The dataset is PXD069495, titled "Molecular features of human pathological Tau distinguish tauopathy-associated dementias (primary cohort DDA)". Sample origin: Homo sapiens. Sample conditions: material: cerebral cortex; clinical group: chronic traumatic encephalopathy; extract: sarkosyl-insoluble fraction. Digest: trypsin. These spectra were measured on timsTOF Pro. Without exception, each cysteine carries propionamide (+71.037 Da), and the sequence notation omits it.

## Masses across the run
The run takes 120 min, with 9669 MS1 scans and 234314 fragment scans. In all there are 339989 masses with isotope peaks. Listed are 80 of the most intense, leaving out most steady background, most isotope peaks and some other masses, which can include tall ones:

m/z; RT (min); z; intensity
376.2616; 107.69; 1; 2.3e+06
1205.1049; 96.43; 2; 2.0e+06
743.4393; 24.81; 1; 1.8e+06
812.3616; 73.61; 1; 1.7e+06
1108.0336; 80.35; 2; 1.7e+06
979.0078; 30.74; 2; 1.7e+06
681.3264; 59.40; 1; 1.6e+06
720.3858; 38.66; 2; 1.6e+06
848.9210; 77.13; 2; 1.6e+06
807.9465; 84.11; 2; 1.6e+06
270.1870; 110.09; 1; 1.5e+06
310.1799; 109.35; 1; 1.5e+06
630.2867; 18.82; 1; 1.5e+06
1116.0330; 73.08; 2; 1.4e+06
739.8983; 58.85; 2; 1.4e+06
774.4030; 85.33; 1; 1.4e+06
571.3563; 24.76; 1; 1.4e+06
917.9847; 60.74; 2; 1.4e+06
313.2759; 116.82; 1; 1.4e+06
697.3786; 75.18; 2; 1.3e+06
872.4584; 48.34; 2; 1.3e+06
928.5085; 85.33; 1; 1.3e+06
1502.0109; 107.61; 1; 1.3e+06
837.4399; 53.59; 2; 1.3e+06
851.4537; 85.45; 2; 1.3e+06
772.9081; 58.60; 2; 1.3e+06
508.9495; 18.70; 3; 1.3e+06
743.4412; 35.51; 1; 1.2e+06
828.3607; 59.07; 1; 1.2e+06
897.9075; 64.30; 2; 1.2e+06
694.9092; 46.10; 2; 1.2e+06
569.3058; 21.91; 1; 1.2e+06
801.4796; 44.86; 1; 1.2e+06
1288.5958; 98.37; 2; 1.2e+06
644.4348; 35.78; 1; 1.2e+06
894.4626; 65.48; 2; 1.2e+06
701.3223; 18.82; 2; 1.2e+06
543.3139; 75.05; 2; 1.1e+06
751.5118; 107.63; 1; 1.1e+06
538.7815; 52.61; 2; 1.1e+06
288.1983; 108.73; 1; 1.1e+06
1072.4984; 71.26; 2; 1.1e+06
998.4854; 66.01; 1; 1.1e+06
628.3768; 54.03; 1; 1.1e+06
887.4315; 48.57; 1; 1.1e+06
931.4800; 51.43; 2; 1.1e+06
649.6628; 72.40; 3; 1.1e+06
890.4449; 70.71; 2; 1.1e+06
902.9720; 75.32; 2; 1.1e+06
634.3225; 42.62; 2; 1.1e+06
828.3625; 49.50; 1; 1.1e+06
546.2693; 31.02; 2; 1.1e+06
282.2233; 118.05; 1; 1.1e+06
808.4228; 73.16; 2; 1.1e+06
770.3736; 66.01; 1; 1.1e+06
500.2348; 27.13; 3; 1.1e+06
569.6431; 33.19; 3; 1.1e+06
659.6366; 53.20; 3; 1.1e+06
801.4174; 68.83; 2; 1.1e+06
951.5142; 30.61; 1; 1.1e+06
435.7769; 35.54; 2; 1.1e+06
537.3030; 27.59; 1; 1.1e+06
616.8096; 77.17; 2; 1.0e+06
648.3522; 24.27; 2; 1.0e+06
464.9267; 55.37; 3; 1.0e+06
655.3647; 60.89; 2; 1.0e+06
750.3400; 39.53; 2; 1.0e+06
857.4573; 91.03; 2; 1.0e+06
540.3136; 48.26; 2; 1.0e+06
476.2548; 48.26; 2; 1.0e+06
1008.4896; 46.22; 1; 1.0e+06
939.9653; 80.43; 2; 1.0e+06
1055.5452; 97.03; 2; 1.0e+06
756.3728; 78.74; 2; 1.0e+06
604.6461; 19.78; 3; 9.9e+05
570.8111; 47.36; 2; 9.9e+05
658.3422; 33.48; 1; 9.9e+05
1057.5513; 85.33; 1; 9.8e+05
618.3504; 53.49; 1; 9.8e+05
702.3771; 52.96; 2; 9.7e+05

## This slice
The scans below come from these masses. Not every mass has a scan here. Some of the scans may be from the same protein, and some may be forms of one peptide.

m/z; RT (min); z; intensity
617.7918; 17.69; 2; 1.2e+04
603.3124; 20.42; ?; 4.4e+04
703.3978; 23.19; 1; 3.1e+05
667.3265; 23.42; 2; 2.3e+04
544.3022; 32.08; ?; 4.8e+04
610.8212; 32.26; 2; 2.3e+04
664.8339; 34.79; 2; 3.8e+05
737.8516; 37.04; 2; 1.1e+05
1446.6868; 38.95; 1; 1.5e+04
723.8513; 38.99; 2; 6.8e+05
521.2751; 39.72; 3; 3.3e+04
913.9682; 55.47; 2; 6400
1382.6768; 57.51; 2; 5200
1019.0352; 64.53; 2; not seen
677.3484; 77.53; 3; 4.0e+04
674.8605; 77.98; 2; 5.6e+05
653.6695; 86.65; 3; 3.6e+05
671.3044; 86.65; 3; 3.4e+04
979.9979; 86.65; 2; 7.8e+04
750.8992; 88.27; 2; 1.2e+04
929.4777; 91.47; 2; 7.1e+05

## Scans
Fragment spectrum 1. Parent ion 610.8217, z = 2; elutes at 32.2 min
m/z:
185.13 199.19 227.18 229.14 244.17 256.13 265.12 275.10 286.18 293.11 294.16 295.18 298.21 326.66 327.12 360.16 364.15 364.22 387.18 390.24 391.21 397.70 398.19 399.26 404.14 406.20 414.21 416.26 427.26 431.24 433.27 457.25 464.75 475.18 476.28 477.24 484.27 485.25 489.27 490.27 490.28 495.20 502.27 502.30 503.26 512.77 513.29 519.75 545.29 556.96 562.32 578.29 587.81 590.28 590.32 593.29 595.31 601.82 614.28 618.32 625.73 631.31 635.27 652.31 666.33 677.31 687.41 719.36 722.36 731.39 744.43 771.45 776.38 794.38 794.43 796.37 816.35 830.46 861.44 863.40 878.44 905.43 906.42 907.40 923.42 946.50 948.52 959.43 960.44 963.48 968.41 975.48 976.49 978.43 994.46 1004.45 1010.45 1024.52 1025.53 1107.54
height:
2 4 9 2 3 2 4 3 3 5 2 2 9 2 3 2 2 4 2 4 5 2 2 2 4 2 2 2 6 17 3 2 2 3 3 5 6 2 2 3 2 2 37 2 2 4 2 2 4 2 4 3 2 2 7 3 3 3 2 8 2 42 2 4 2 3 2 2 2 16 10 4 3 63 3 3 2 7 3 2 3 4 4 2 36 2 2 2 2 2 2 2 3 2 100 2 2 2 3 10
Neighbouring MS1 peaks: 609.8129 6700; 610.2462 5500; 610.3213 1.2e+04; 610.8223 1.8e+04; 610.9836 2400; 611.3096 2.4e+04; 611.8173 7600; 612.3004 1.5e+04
Proposed peptide: LLAEYEAGQAR
Confidence in the match: 0.99
Other candidates: none close
From: C2 calcium-dependent domain-containing protein 4C (C2CD4C, Q8TF44)
Fragment assignments:
int. LA: 185.13
b2: 227.18
int. EY-18: 275.10
int. EY: 293.11
b3: 298.21
int. AEY: 364.15
y7^2: 397.70
a4: 399.26
y4-17: 414.21
b4: 427.26
y4: 431.24
y5-17: 485.25
y5: 502.27
a5: 562.32
b5: 590.32
precursor-18^2: 601.82
y6-17: 614.28
y6: 631.31
b6: 719.36
y7: 794.38
y8-18: 905.43
y8: 923.42
b9: 975.48
y9: 994.46
y10: 1107.54

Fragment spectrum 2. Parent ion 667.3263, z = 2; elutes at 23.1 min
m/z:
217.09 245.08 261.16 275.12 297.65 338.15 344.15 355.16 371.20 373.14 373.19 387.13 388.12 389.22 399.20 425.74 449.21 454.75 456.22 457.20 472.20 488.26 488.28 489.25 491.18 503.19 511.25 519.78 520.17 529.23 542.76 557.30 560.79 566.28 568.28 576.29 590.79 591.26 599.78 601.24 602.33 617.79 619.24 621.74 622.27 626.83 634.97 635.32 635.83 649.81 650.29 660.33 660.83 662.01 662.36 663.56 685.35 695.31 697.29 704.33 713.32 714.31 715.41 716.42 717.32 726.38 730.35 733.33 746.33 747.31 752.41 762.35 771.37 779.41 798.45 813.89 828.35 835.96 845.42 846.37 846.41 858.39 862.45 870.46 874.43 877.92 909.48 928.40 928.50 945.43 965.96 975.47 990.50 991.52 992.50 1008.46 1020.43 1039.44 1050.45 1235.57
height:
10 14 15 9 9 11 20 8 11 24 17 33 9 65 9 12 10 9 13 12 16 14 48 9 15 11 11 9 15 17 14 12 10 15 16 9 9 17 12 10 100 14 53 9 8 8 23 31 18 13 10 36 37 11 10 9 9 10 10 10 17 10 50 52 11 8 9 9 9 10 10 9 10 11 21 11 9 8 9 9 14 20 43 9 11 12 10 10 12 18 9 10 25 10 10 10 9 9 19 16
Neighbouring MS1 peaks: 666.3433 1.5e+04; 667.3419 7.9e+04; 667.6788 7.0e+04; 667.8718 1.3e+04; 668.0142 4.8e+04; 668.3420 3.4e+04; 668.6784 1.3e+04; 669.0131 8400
Proposed peptide: VDEQM(ox)LNVQNK
Confidence in the match: 0.99
Other candidates: none close
From: Tubulin beta-4B chain (TUBB4B, P68371) (or a close relative)
Fragment assignments:
y2: 261.16
b3: 344.15
y3-18: 371.20
int. DEQ: 373.14
y3: 389.22
b4: 472.20
y4: 488.28
int. DEQM(ox): 520.17
y5: 602.33
y10^2: 617.79
b5: 619.24
b6-18: 714.31
y6: 715.41
b7-18: 828.35
y7-17: 845.42
b7: 846.37
y7: 862.45
b8-17: 928.40
b8: 945.43
y8: 990.50

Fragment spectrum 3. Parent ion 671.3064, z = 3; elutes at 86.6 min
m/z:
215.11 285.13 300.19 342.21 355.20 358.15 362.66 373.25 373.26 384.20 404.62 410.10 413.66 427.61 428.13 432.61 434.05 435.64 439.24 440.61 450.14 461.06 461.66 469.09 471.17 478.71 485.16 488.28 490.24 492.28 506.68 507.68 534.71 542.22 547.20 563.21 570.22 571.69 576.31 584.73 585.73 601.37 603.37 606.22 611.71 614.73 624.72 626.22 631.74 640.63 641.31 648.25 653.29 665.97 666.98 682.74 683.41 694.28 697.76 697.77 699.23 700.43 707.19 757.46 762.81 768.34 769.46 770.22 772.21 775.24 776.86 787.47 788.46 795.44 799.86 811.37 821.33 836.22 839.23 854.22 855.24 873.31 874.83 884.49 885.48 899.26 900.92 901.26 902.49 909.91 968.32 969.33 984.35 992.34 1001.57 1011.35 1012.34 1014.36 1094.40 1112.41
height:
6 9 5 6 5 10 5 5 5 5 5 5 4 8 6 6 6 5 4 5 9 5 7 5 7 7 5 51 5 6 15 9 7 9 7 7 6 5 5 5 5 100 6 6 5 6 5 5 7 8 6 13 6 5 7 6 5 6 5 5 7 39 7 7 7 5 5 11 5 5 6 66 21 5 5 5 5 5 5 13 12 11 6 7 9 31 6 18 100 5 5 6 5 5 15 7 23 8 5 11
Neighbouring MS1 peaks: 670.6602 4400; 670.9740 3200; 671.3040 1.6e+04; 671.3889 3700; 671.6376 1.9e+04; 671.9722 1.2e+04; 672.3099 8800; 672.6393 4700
Proposed peptide: GHYTEGAELVDSVLDVVR plus an iron(III) ion in place of three protons (+52.911 Da), site not determined
Confidence in the match: 0.40
Other candidates: another sequence or form (0.60)
From: Tubulin beta-4B chain (TUBB4B, P68371) (or a close relative), if the peptide is right
Fragment assignments:
y6-17^2: 342.21
b3: 358.15
y3: 373.25
y4: 488.28
y9-18^2: 492.28
y5: 601.37
y6-17: 683.41
y6: 700.43
b14^2: 762.81
y14-18^2: 768.34
y7-18: 769.46
y7: 787.47
y8-18: 884.49
y8-17: 885.48
y8: 902.49
y9: 1001.57

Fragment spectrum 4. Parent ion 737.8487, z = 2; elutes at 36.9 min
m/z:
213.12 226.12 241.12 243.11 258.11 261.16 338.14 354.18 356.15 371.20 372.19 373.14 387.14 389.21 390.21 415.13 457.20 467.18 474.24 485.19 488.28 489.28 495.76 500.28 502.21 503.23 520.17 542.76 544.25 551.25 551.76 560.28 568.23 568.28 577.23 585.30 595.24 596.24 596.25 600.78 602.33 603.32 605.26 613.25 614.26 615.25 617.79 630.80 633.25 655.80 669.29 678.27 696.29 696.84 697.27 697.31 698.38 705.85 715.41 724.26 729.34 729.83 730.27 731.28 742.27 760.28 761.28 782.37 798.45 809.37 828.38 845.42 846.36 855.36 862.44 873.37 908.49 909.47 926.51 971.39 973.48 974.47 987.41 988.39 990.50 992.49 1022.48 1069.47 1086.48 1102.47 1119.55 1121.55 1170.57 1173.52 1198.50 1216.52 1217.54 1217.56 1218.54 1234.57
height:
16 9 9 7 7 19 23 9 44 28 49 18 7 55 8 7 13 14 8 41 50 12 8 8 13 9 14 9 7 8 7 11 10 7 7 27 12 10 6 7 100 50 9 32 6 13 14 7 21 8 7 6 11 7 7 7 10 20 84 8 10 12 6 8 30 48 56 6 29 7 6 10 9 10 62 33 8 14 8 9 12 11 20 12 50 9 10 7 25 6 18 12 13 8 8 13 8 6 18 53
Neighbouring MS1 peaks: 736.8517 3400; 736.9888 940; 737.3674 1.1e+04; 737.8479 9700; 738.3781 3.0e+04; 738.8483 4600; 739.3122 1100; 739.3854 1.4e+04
Proposed peptide: (fo)-EVDEQMLNVQNK
Confidence in the match: 0.35
Other candidates: another sequence or form (0.65)
From: Tubulin beta-4B chain (TUBB4B, P68371) (or a close relative), if the peptide is right
Fragment assignments:
y2: 261.16
y3-18: 371.20
y3-17: 372.19
int. DEQ: 373.14
y3: 389.21
y4: 488.28
y5-17: 585.30
y10-18^2: 600.78
y5: 602.33
y6-17: 698.38
y6: 715.41
precursor-17^2: 729.34
b6-18: 742.27
b6: 760.28
b7-18: 855.36
b7: 873.37
b8: 987.41
b9-17: 1069.47
b9: 1086.48

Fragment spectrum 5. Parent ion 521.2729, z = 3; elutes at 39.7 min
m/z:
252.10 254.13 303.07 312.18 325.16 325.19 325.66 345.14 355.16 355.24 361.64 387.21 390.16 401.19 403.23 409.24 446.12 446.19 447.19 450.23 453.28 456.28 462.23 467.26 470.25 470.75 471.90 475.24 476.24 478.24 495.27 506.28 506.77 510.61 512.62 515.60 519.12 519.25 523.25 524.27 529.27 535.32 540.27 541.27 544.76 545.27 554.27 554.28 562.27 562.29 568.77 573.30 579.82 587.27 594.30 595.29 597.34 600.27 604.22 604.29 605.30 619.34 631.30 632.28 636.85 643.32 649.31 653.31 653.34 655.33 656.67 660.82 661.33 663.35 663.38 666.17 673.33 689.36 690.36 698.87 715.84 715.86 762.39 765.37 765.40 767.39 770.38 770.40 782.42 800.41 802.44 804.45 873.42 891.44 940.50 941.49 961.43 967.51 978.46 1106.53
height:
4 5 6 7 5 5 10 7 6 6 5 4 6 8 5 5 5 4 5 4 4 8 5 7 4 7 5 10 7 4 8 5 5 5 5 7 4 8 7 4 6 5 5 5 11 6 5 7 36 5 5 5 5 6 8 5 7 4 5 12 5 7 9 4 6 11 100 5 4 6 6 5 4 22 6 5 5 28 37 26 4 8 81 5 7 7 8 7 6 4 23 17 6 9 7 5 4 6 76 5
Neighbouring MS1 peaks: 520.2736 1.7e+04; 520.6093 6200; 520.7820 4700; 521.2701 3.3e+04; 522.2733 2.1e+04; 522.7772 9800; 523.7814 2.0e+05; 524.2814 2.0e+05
Proposed peptide: LQLTQSELSSYHR
Confidence in the match: 0.99
Other candidates: none close
From: Tetratricopeptide repeat protein 9C (TTC9C, Q8N5M4)
Fragment assignments:
y2: 312.18
y5^2: 325.16
b3: 355.24
int. TQSE: 446.19
b4: 456.28
y3: 475.24
precursor-17^3: 515.60
y9-18^2: 544.76
y4: 562.27
y10-18^2: 595.29
y10^2: 604.29
y5-18: 631.30
y5-17: 632.28
y5: 649.31
y11^2: 660.82
y12-18^2: 715.86
y6: 762.39
b7-18: 782.42
b7: 800.41
y7-18: 873.42
y7: 891.44
y8-17: 961.43
y8: 978.46
y9: 1106.53

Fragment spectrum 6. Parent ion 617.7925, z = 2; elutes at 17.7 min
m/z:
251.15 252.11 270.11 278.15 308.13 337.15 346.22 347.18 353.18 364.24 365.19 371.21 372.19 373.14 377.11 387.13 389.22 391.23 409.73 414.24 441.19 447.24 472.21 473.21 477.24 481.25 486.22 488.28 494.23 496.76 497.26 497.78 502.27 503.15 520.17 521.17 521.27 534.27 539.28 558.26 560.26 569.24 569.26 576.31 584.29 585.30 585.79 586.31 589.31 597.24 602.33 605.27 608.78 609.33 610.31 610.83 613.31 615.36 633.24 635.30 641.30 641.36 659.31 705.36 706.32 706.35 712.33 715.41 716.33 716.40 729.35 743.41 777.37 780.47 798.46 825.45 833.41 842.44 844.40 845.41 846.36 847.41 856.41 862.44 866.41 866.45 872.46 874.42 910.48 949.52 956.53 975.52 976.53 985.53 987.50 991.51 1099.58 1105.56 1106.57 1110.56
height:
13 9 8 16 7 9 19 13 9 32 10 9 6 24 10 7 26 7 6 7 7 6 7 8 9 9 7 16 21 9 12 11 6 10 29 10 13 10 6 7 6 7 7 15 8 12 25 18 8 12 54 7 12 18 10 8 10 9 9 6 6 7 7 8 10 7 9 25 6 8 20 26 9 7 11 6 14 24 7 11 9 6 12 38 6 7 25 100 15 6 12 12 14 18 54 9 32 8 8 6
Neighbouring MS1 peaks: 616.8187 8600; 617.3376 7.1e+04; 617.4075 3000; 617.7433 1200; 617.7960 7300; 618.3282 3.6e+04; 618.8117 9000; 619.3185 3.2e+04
Compared with scan 2, the neutral mass is about 99.07 Da lighter. Shared peaks include that scan's y3, y4, y5, y6 and y7. Shifted by that mass: scan 2's b4 to 373.14 (b3 here), b5 to 520.17 (b4 here), b8 to 846.36 (b7 here).
Proposed peptide: DEQM(ox)LNVQNK
Confidence in the match: 0.99
Other candidates: none close
From: Tubulin beta-4B chain (TUBB4B, P68371) (or a close relative)
Fragment assignments:
y3-18: 371.21
y3-17: 372.19
b3: 373.14
y3: 389.22
y4: 488.28
b4-17: 503.15
b4: 520.17
y5-17: 585.30
precursor-64^2: 585.79
y5: 602.33
precursor-18^2: 608.78
y6: 715.41
y7-17: 845.41
b7: 846.36
y7: 862.44

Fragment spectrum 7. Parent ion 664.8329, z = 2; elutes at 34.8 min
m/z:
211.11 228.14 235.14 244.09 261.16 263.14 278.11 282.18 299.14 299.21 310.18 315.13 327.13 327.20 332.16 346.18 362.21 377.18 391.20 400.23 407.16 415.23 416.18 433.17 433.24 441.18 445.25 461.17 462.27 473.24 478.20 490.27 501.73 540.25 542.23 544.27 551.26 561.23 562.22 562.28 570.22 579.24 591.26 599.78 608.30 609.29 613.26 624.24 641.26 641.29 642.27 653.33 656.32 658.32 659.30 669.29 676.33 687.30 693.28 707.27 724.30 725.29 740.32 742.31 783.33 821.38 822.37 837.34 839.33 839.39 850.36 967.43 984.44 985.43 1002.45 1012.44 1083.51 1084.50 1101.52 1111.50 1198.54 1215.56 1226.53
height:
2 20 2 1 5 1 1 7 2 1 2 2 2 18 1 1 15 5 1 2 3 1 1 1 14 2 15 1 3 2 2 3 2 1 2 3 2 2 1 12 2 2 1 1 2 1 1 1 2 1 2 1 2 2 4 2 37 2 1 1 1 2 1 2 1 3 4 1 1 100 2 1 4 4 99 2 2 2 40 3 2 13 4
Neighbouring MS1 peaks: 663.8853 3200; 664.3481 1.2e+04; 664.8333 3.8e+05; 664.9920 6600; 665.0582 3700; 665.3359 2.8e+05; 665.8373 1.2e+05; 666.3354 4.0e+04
Proposed peptide: INVYYNEATGGK
Confidence in the match: 0.99
Other candidates: none close
From: Tubulin beta-4B chain (TUBB4B, P68371)
Fragment assignments:
b2-17: 211.11
b2: 228.14
int. VY-28: 235.14
int. NE: 244.09
y3: 261.16
int. VY: 263.14
int. YN: 278.11
int. YY-28: 299.14
a3: 299.21
b3-17: 310.18
int. NEA: 315.13
int. YY: 327.13
b3: 327.20
y4: 362.21
int. NVY: 377.18
int. YNE: 407.16
y5-18: 415.23
int. NEAT: 416.18
y5: 433.24
int. YYN: 441.18
a4: 462.27
b4-17: 473.24
int. YNEA: 478.20
b4: 490.27
y9^2: 501.73
int. NVYY: 540.25
y6-18: 544.27
y10^2: 551.26
y6: 562.28
int. YYNE: 570.22
y11-17^2: 599.78
b5: 653.33
precursor-17^2: 656.32
y7-18: 658.32
y7-17: 659.30
y7: 676.33
y8-18: 821.38
y8-17: 822.37
y8: 839.39
y9-18: 984.44
y9-17: 985.43
y9: 1002.45
y10-18: 1083.51
y10-17: 1084.50
y10: 1101.52
y11-17: 1198.54
y11: 1215.56

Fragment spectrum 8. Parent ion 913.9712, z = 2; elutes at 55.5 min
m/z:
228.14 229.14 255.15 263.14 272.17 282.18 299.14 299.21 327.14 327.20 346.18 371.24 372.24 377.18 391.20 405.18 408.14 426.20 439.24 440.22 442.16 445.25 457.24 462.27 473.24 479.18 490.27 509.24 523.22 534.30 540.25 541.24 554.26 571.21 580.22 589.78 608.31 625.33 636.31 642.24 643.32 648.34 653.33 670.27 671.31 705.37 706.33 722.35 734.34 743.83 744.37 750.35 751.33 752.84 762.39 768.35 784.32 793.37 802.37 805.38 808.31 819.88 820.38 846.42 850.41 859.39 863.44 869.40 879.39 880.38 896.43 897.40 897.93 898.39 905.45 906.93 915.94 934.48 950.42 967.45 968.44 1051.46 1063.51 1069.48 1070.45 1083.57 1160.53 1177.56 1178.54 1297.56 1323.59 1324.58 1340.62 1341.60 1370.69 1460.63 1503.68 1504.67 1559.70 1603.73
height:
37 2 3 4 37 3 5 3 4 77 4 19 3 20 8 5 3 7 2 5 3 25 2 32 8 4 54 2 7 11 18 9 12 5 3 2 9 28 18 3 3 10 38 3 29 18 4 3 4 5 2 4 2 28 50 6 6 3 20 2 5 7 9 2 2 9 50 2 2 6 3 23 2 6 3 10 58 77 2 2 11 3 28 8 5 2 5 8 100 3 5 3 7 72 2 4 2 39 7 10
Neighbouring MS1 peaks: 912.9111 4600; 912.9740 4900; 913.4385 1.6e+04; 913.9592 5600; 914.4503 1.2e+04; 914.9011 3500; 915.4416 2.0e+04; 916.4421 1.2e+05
Proposed peptide: no confident match

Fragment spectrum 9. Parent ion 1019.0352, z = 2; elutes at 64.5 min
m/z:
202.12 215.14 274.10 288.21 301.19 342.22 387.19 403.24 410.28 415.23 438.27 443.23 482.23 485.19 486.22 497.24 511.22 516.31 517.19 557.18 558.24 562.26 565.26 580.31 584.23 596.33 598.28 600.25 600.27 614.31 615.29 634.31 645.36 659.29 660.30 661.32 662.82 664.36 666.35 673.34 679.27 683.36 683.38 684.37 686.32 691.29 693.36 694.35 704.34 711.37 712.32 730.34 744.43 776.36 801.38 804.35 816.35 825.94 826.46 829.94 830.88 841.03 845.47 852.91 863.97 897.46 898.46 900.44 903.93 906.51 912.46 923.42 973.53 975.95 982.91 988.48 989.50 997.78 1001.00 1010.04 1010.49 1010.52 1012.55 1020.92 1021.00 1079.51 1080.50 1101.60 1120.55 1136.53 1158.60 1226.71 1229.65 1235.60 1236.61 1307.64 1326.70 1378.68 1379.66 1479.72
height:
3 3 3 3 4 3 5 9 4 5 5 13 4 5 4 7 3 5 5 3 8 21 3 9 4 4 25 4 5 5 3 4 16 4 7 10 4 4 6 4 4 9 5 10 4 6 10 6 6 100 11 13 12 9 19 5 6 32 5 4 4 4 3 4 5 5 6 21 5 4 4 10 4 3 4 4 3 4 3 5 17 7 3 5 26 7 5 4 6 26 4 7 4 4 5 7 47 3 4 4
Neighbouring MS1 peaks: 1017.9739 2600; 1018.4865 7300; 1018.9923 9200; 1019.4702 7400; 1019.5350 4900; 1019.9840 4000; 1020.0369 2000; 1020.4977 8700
Proposed peptide: ITGDPNIPAGQQTVEIDLR
Confidence in the match: 0.99
Other candidates: none close
From: F-box only protein 31 (FBXO31, Q5XUX0)
Fragment assignments:
b2: 215.14
y2: 288.21
b4: 387.19
y3: 403.24
y4: 516.31
b6: 598.28
y5: 645.36
b7-18: 693.36
b7-17: 694.35
b7: 711.37
y6: 744.43
y15^2: 825.94
y7: 845.47
y8: 973.53
precursor-18^2: 1010.04
precursor-17^2: 1010.52
y9: 1101.60
y10: 1158.60
y11: 1229.65
y12: 1326.70

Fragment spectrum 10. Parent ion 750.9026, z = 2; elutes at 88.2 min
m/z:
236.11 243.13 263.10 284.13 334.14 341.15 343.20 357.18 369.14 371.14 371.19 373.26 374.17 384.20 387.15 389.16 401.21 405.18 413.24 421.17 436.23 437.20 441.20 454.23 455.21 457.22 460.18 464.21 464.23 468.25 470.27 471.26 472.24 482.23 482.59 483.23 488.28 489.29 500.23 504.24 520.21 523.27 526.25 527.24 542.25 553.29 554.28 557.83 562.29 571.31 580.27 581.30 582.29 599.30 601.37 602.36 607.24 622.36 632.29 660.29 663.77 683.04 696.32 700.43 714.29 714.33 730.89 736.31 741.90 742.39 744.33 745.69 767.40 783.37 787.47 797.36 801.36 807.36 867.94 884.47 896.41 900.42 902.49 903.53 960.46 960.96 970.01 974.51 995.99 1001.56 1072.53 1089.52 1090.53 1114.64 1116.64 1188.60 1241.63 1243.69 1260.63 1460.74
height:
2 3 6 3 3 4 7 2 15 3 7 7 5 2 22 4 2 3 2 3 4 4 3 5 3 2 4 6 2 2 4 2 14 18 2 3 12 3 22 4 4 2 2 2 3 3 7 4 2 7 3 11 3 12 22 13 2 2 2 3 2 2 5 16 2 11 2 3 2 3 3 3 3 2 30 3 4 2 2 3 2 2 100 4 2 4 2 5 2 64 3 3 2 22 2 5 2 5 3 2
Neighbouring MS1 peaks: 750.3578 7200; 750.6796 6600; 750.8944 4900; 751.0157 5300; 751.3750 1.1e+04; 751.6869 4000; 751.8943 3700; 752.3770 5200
Proposed peptide: EGAELVDSVLDVVR
Confidence in the match: 0.99
Other candidates: none close
From: Tubulin beta-4B chain (TUBB4B, P68371) (or a close relative)
Fragment assignments:
int. EL: 243.13
b4-18: 369.14
int. GAEL: 371.19
y3: 373.26
b4: 387.15
int. AELV: 413.24
y4-18: 470.27
y4-17: 471.26
a5: 472.24
b5-18: 482.23
y4: 488.28
b5: 500.23
y10^2: 557.83
a6: 571.31
b6-18: 581.30
b6: 599.30
y5: 601.37
y11^2: 622.36
b7-18: 696.32
y6: 700.43
b7: 714.33
precursor-18^2: 741.90
precursor-17^2: 742.39
y7: 787.47
b8: 801.36
y8-18: 884.47
b9: 900.42
y8: 902.49
y9: 1001.56
y10: 1114.64
y11: 1243.69

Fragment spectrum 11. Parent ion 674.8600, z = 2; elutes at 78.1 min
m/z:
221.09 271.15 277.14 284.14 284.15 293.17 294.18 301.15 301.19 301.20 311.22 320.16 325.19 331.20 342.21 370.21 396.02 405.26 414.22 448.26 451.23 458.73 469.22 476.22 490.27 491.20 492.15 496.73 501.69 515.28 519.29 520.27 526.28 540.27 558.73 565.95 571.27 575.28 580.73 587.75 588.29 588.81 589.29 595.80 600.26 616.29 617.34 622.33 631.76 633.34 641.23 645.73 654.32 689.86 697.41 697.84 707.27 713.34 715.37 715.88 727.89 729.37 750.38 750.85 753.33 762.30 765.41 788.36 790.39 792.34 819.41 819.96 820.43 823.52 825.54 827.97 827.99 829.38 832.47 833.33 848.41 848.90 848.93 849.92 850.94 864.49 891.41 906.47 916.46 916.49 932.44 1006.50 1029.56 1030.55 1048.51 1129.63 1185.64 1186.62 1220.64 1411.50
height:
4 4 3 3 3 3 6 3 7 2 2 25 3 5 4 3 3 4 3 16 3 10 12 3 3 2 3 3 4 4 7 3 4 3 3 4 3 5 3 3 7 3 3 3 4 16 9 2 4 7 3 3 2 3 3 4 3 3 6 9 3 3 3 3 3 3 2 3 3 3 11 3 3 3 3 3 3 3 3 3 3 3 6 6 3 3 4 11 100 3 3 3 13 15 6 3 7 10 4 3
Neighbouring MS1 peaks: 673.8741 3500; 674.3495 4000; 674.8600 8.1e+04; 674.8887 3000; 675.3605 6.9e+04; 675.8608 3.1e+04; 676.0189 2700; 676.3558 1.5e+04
Proposed peptide: unidentified

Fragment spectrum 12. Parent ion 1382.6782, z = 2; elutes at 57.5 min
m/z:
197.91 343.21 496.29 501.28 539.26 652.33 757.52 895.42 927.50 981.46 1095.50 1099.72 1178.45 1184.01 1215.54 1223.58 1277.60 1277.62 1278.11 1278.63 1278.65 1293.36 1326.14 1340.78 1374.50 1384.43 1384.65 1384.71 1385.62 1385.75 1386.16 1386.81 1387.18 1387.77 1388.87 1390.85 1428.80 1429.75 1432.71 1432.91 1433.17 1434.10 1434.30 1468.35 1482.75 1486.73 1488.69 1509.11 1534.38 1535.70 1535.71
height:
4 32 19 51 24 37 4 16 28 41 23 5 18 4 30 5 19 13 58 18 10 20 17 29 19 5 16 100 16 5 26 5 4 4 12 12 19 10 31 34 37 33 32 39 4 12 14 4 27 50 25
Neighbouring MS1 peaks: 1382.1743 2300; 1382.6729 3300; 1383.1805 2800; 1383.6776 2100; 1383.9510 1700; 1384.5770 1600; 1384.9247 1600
Proposed peptide: LPSGPAEGEGQAALGPSTSEQN(deam)LASAAPR
Confidence in the match: 0.35
Other candidates: LPSGPAEGEGQ(deam)AALGPSTSEQNLASAAPR (0.10); LPSGPAEGEGQAALGPSTSEQNLASAAPR as its M+1 isotope (0.05); LPSGPAEGEGQAALGPSTSEQ(deam)NLASAAPR (0.05); another sequence or form (0.45)
From: C2 calcium-dependent domain-containing protein 4C (C2CD4C, Q8TF44), if the peptide is right
Fragment assignments for the first candidate:
y3: 343.21
y5: 501.28
b7: 652.33
b10: 895.42
y27^2: 1277.60
b14: 1278.63
y28^2: 1326.14
b16: 1432.71
y15: 1486.73

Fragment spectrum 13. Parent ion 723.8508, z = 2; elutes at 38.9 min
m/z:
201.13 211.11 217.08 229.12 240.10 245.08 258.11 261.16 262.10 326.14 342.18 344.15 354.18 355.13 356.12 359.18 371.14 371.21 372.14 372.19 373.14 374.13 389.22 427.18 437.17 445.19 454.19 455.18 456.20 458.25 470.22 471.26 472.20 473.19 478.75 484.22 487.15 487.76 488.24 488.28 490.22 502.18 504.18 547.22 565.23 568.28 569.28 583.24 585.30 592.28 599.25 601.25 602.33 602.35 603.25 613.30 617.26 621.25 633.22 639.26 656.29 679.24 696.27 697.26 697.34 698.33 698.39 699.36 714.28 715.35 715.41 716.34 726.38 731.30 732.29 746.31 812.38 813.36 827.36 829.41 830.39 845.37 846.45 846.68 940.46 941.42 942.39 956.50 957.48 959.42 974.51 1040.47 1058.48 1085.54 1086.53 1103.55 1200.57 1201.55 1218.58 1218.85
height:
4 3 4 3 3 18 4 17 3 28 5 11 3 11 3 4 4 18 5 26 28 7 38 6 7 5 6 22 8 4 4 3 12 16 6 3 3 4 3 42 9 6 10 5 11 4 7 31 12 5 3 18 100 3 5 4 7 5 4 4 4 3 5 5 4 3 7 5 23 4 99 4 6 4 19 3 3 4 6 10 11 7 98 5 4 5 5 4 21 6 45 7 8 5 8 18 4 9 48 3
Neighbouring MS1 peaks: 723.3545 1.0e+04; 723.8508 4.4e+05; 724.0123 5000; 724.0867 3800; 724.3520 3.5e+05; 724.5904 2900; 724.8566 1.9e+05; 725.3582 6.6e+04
Compared with scan 2, this peptide measures about 113.05 Da heavier. Recurring here: that scan's y2, y3, y4, y5 and y6. Moved by the same mass: that scan's b5 to 732.29 (b6 here), b7 to 959.42 (b8 here), b8 to 1058.48 (b9 here), y8 to 1103.55 (y9 here).
Proposed peptide: EVDEQMLNVQNK
Confidence in the match: 0.99
Other candidates: none close
From: Tubulin beta-4B chain (TUBB4B, P68371) (or a close relative)
Fragment assignments:
a2: 201.13
b2-18: 211.11
int. DE-28: 217.08
b2: 229.12
int. EQ-18: 240.10
int. DE: 245.08
int. EQ: 258.11
y2: 261.16
b3-18: 326.14
int. NVQ: 342.18
b3: 344.15
int. DEQ-18: 355.13
int. MLN: 359.18
y3-18: 371.21
y3-17: 372.19
int. DEQ: 373.14
y3: 389.22
a4: 445.19
b4-18: 455.18
int. MLNV: 458.25
y4-17: 471.26
int. VDEQ: 472.20
b4: 473.19
y8^2: 487.76
y4: 488.28
int. DEQM: 504.18
b5-18: 583.24
y5-17: 585.30
b5: 601.25
y5: 602.33
y6-17: 698.39
b6-18: 714.28
precursor-17^2: 715.35
y6: 715.41
b6: 732.29
b7-18: 827.36
b7: 845.37
y7: 846.45
b8-18: 941.42
b8-17: 942.39
y8-17: 957.48
b8: 959.42
y8: 974.51
b9-18: 1040.47
b9: 1058.48
y9-18: 1085.54
y9-17: 1086.53
y9: 1103.55
y10-18: 1200.57
y10-17: 1201.55
y10: 1218.58

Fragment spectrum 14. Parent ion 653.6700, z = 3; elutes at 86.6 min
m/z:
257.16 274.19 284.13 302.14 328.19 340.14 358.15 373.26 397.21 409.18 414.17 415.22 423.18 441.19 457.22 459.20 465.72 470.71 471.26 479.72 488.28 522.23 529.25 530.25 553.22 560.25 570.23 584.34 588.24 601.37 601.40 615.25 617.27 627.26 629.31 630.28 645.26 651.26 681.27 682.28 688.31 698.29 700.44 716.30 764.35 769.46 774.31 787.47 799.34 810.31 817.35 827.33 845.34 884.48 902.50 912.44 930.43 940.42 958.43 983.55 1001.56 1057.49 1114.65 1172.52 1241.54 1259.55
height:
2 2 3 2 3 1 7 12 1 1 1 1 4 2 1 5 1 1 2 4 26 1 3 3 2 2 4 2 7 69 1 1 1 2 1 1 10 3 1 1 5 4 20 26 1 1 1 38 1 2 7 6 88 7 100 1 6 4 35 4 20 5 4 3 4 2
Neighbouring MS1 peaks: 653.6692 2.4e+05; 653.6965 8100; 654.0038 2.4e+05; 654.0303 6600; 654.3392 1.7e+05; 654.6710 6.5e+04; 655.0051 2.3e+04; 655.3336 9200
Relative to scan 10, the neutral mass is about 458.20 Da heavier. Recurring here: that scan's y3, y4, y5, y6, y7, y8, y9 and y10. Shifted by that mass: scan 10's b4 to 845.34 (b8 here), b5 to 958.43 (b9 here), b6 to 1057.49 (b10 here), b7 to 1172.52 (b11 here), b8 to 1259.55 (b12 here).
Proposed peptide: GHYTEGAELVDSVLDVVR
Confidence in the match: 0.99
Other candidates: none close
From: Tubulin beta-4B chain (TUBB4B, P68371) (or a close relative)
Fragment assignments:
y2-17: 257.16
y2: 274.19
int. VDS-18: 284.13
int. VDS: 302.14
int. LVD: 328.19
b3-18: 340.14
b3: 358.15
y3: 373.26
b8-18^2: 414.17
int. LVDS: 415.22
b8^2: 423.18
b4-18: 441.19
b4: 459.20
b9-18^2: 470.71
y4-17: 471.26
b9^2: 479.72
y4: 488.28
b10^2: 529.25
a5: 560.25
b5-18: 570.23
y5-17: 584.34
b5: 588.24
y5: 601.37
b6-18: 627.26
b12^2: 630.28
b6: 645.26
a7: 688.31
b7-18: 698.29
y6: 700.44
b7: 716.30
y7-18: 769.46
y7: 787.47
a8: 817.35
b8-18: 827.33
b8: 845.34
y8-18: 884.48
y8: 902.50
a9: 930.43
b9-18: 940.42
b9: 958.43
y9-18: 983.55
y9: 1001.56
b10: 1057.49
y10: 1114.65
b11: 1172.52
b12-18: 1241.54
b12: 1259.55

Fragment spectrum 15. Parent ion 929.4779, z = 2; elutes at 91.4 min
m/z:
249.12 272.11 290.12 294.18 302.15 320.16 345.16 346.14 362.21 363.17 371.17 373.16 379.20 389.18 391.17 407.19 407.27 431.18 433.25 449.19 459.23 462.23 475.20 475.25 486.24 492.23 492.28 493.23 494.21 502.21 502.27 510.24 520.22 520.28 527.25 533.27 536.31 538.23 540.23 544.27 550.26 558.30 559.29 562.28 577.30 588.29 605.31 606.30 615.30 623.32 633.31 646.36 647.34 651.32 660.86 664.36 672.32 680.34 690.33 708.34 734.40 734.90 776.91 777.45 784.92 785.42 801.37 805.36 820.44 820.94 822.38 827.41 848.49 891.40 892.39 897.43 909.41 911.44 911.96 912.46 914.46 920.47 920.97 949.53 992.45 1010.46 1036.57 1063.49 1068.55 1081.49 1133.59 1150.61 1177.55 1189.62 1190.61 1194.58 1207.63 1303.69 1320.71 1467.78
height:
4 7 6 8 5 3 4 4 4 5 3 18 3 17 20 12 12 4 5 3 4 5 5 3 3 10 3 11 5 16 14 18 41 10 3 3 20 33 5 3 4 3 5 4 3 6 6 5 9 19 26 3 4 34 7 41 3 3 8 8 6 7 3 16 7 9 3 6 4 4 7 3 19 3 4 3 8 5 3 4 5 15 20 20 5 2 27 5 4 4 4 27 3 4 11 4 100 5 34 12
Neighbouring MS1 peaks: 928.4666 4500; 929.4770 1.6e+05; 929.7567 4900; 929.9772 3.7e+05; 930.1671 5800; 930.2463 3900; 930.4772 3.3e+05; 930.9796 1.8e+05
Proposed peptide: MSATFIGNSTAIQELFK
Confidence in the match: 0.70
Other candidates: MASTFIGNSTAIQELFK (0.15); M(ox)AATFIGNSTAIQELFK (0.10)
From: Tubulin beta-4B chain (TUBB4B, P68371) (or a close relative), if the peptide is right
Fragment assignments for the first candidate:
int. TF: 249.12
b3-18: 272.11
b3: 290.12
y2: 294.18
int. ATF-18: 302.15
int. ATF: 320.16
int. TFI: 362.21
a4: 363.17
b4-18: 373.16
b4: 391.17
int. SATF: 407.19
y3: 407.27
int. ATFI: 433.25
a5: 510.24
b5-18: 520.22
y4: 536.31
b5: 538.23
a6: 623.32
b6-18: 633.31
y5-18: 646.36
y5-17: 647.34
b6: 651.32
y12^2: 660.86
y5: 664.36
a7: 680.34
b7-18: 690.33
b7: 708.34
y13^2: 734.40
y13^2 13C: 734.90
y6: 777.45
y14^2: 784.92
y14^2 13C: 785.42
b8-17: 805.36
y15^2: 820.44
y15^2 13C: 820.94
b8: 822.38
y7: 848.49
b9-18: 891.40
b9-17: 892.39
b9: 909.41
precursor-18^2: 920.47
precursor-17^2: 920.97
y8: 949.53
b10-18: 992.45
b10: 1010.46
y9: 1036.57
b11-18: 1063.49
b11: 1081.49
y10-17: 1133.59
y10: 1150.61
b12-17: 1177.55
y11-18: 1189.62
y11-17: 1190.61
b12: 1194.58
y11: 1207.63
y12-17: 1303.69
y12: 1320.71
y13: 1467.78

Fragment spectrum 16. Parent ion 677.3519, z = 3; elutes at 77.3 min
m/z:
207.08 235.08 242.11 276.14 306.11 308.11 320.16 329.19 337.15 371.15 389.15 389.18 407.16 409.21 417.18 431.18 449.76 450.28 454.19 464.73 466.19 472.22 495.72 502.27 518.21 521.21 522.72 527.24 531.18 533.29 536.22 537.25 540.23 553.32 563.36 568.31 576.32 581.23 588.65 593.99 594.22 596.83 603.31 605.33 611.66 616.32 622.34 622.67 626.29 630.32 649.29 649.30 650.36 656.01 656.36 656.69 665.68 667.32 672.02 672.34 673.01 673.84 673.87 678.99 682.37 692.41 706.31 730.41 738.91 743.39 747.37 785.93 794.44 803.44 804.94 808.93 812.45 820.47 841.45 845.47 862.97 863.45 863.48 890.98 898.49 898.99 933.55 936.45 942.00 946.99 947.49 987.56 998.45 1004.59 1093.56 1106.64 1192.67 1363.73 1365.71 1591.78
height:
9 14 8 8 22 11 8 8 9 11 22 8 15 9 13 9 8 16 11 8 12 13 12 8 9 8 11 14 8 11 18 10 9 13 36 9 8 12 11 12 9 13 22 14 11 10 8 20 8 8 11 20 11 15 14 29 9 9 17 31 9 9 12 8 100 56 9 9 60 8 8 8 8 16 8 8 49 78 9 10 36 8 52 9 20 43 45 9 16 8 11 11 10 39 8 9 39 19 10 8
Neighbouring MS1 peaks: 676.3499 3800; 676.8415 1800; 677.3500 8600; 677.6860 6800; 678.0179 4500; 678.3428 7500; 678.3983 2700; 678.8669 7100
Proposed peptide: M(ox)SATFIGNSTAIQELFKR
Confidence in the match: 0.95
Other candidates: M(ox)ASTFIGNSTAIQELFKR (0.05)
From: Tubulin beta-4B chain (TUBB4B, P68371) (or a close relative)
Fragment assignments for the first candidate:
a2: 207.08
b3-64: 242.11
b3: 306.11
int. ATF: 320.16
b4-18: 389.15
b4: 407.16
y3: 450.28
b5-18: 536.22
y9^2: 553.32
y4: 563.36
y10^2: 596.83
b6-64: 603.31
b6-18: 649.30
b6: 667.32
y12^2: 682.37
y5: 692.41
b7-18: 706.31
y13^2: 738.91
y6-17: 803.44
y14^2: 812.45
y6: 820.47
y15^2: 862.97
y15^2 13C: 863.48
y16^2: 898.49
y7: 933.55
y17^2: 942.00
y8-17: 987.56
y8: 1004.59
y10: 1192.67
y12: 1363.73

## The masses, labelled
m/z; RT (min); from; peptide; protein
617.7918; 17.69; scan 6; DEQM(ox)LNVQNK; TUBB4B (or a close relative)
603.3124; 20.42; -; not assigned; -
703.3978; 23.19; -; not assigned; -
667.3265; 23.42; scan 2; VDEQM(ox)LNVQNK; TUBB4B (or a close relative)
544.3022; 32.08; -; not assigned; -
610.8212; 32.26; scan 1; LLAEYEAGQAR; C2CD4C
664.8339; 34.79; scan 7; INVYYNEATGGK; TUBB4B
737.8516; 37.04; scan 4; (fo)-EVDEQMLNVQNK (only a guess); TUBB4B (or a close relative), if the peptide is right
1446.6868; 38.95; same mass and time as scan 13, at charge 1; EVDEQMLNVQNK; TUBB4B (or a close relative)
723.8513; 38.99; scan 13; EVDEQMLNVQNK; TUBB4B (or a close relative)
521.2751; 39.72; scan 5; LQLTQSELSSYHR; TTC9C
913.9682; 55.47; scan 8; not assigned; -
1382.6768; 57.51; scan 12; LPSGPAEGEGQAALGPSTSEQN(deam)LASAAPR (only a guess); C2CD4C, if the peptide is right
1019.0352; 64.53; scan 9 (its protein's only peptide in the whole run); ITGDPNIPAGQQTVEIDLR; FBXO31 (rests on one peptide)
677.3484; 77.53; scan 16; M(ox)SATFIGNSTAIQELFKR; TUBB4B (or a close relative)
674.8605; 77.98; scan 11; not assigned; -
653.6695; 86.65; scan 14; GHYTEGAELVDSVLDVVR; TUBB4B (or a close relative)
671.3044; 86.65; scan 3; GHYTEGAELVDSVLDVVR plus an iron(III) ion in place of three protons (+52.911 Da), site not determined (only a guess); TUBB4B (or a close relative), if the peptide is right
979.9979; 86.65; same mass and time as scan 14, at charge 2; GHYTEGAELVDSVLDVVR; TUBB4B (or a close relative)
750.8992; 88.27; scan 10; EGAELVDSVLDVVR; TUBB4B (or a close relative)
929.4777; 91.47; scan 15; MSATFIGNSTAIQELFK (uncertain); TUBB4B (or a close relative), if the peptide is right

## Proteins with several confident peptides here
- Scans 2, 6, 7, 10, 13, 14 and 16: 7 peptides of Tubulin beta-4B chain (TUBB4B, P68371). These scans cover residues 47-58, 104-121, 325-336 and 363-380 of its 445 residues. 6 of the peptides could also come from a close relative. Scans 3, 4 and 15 may belong here too.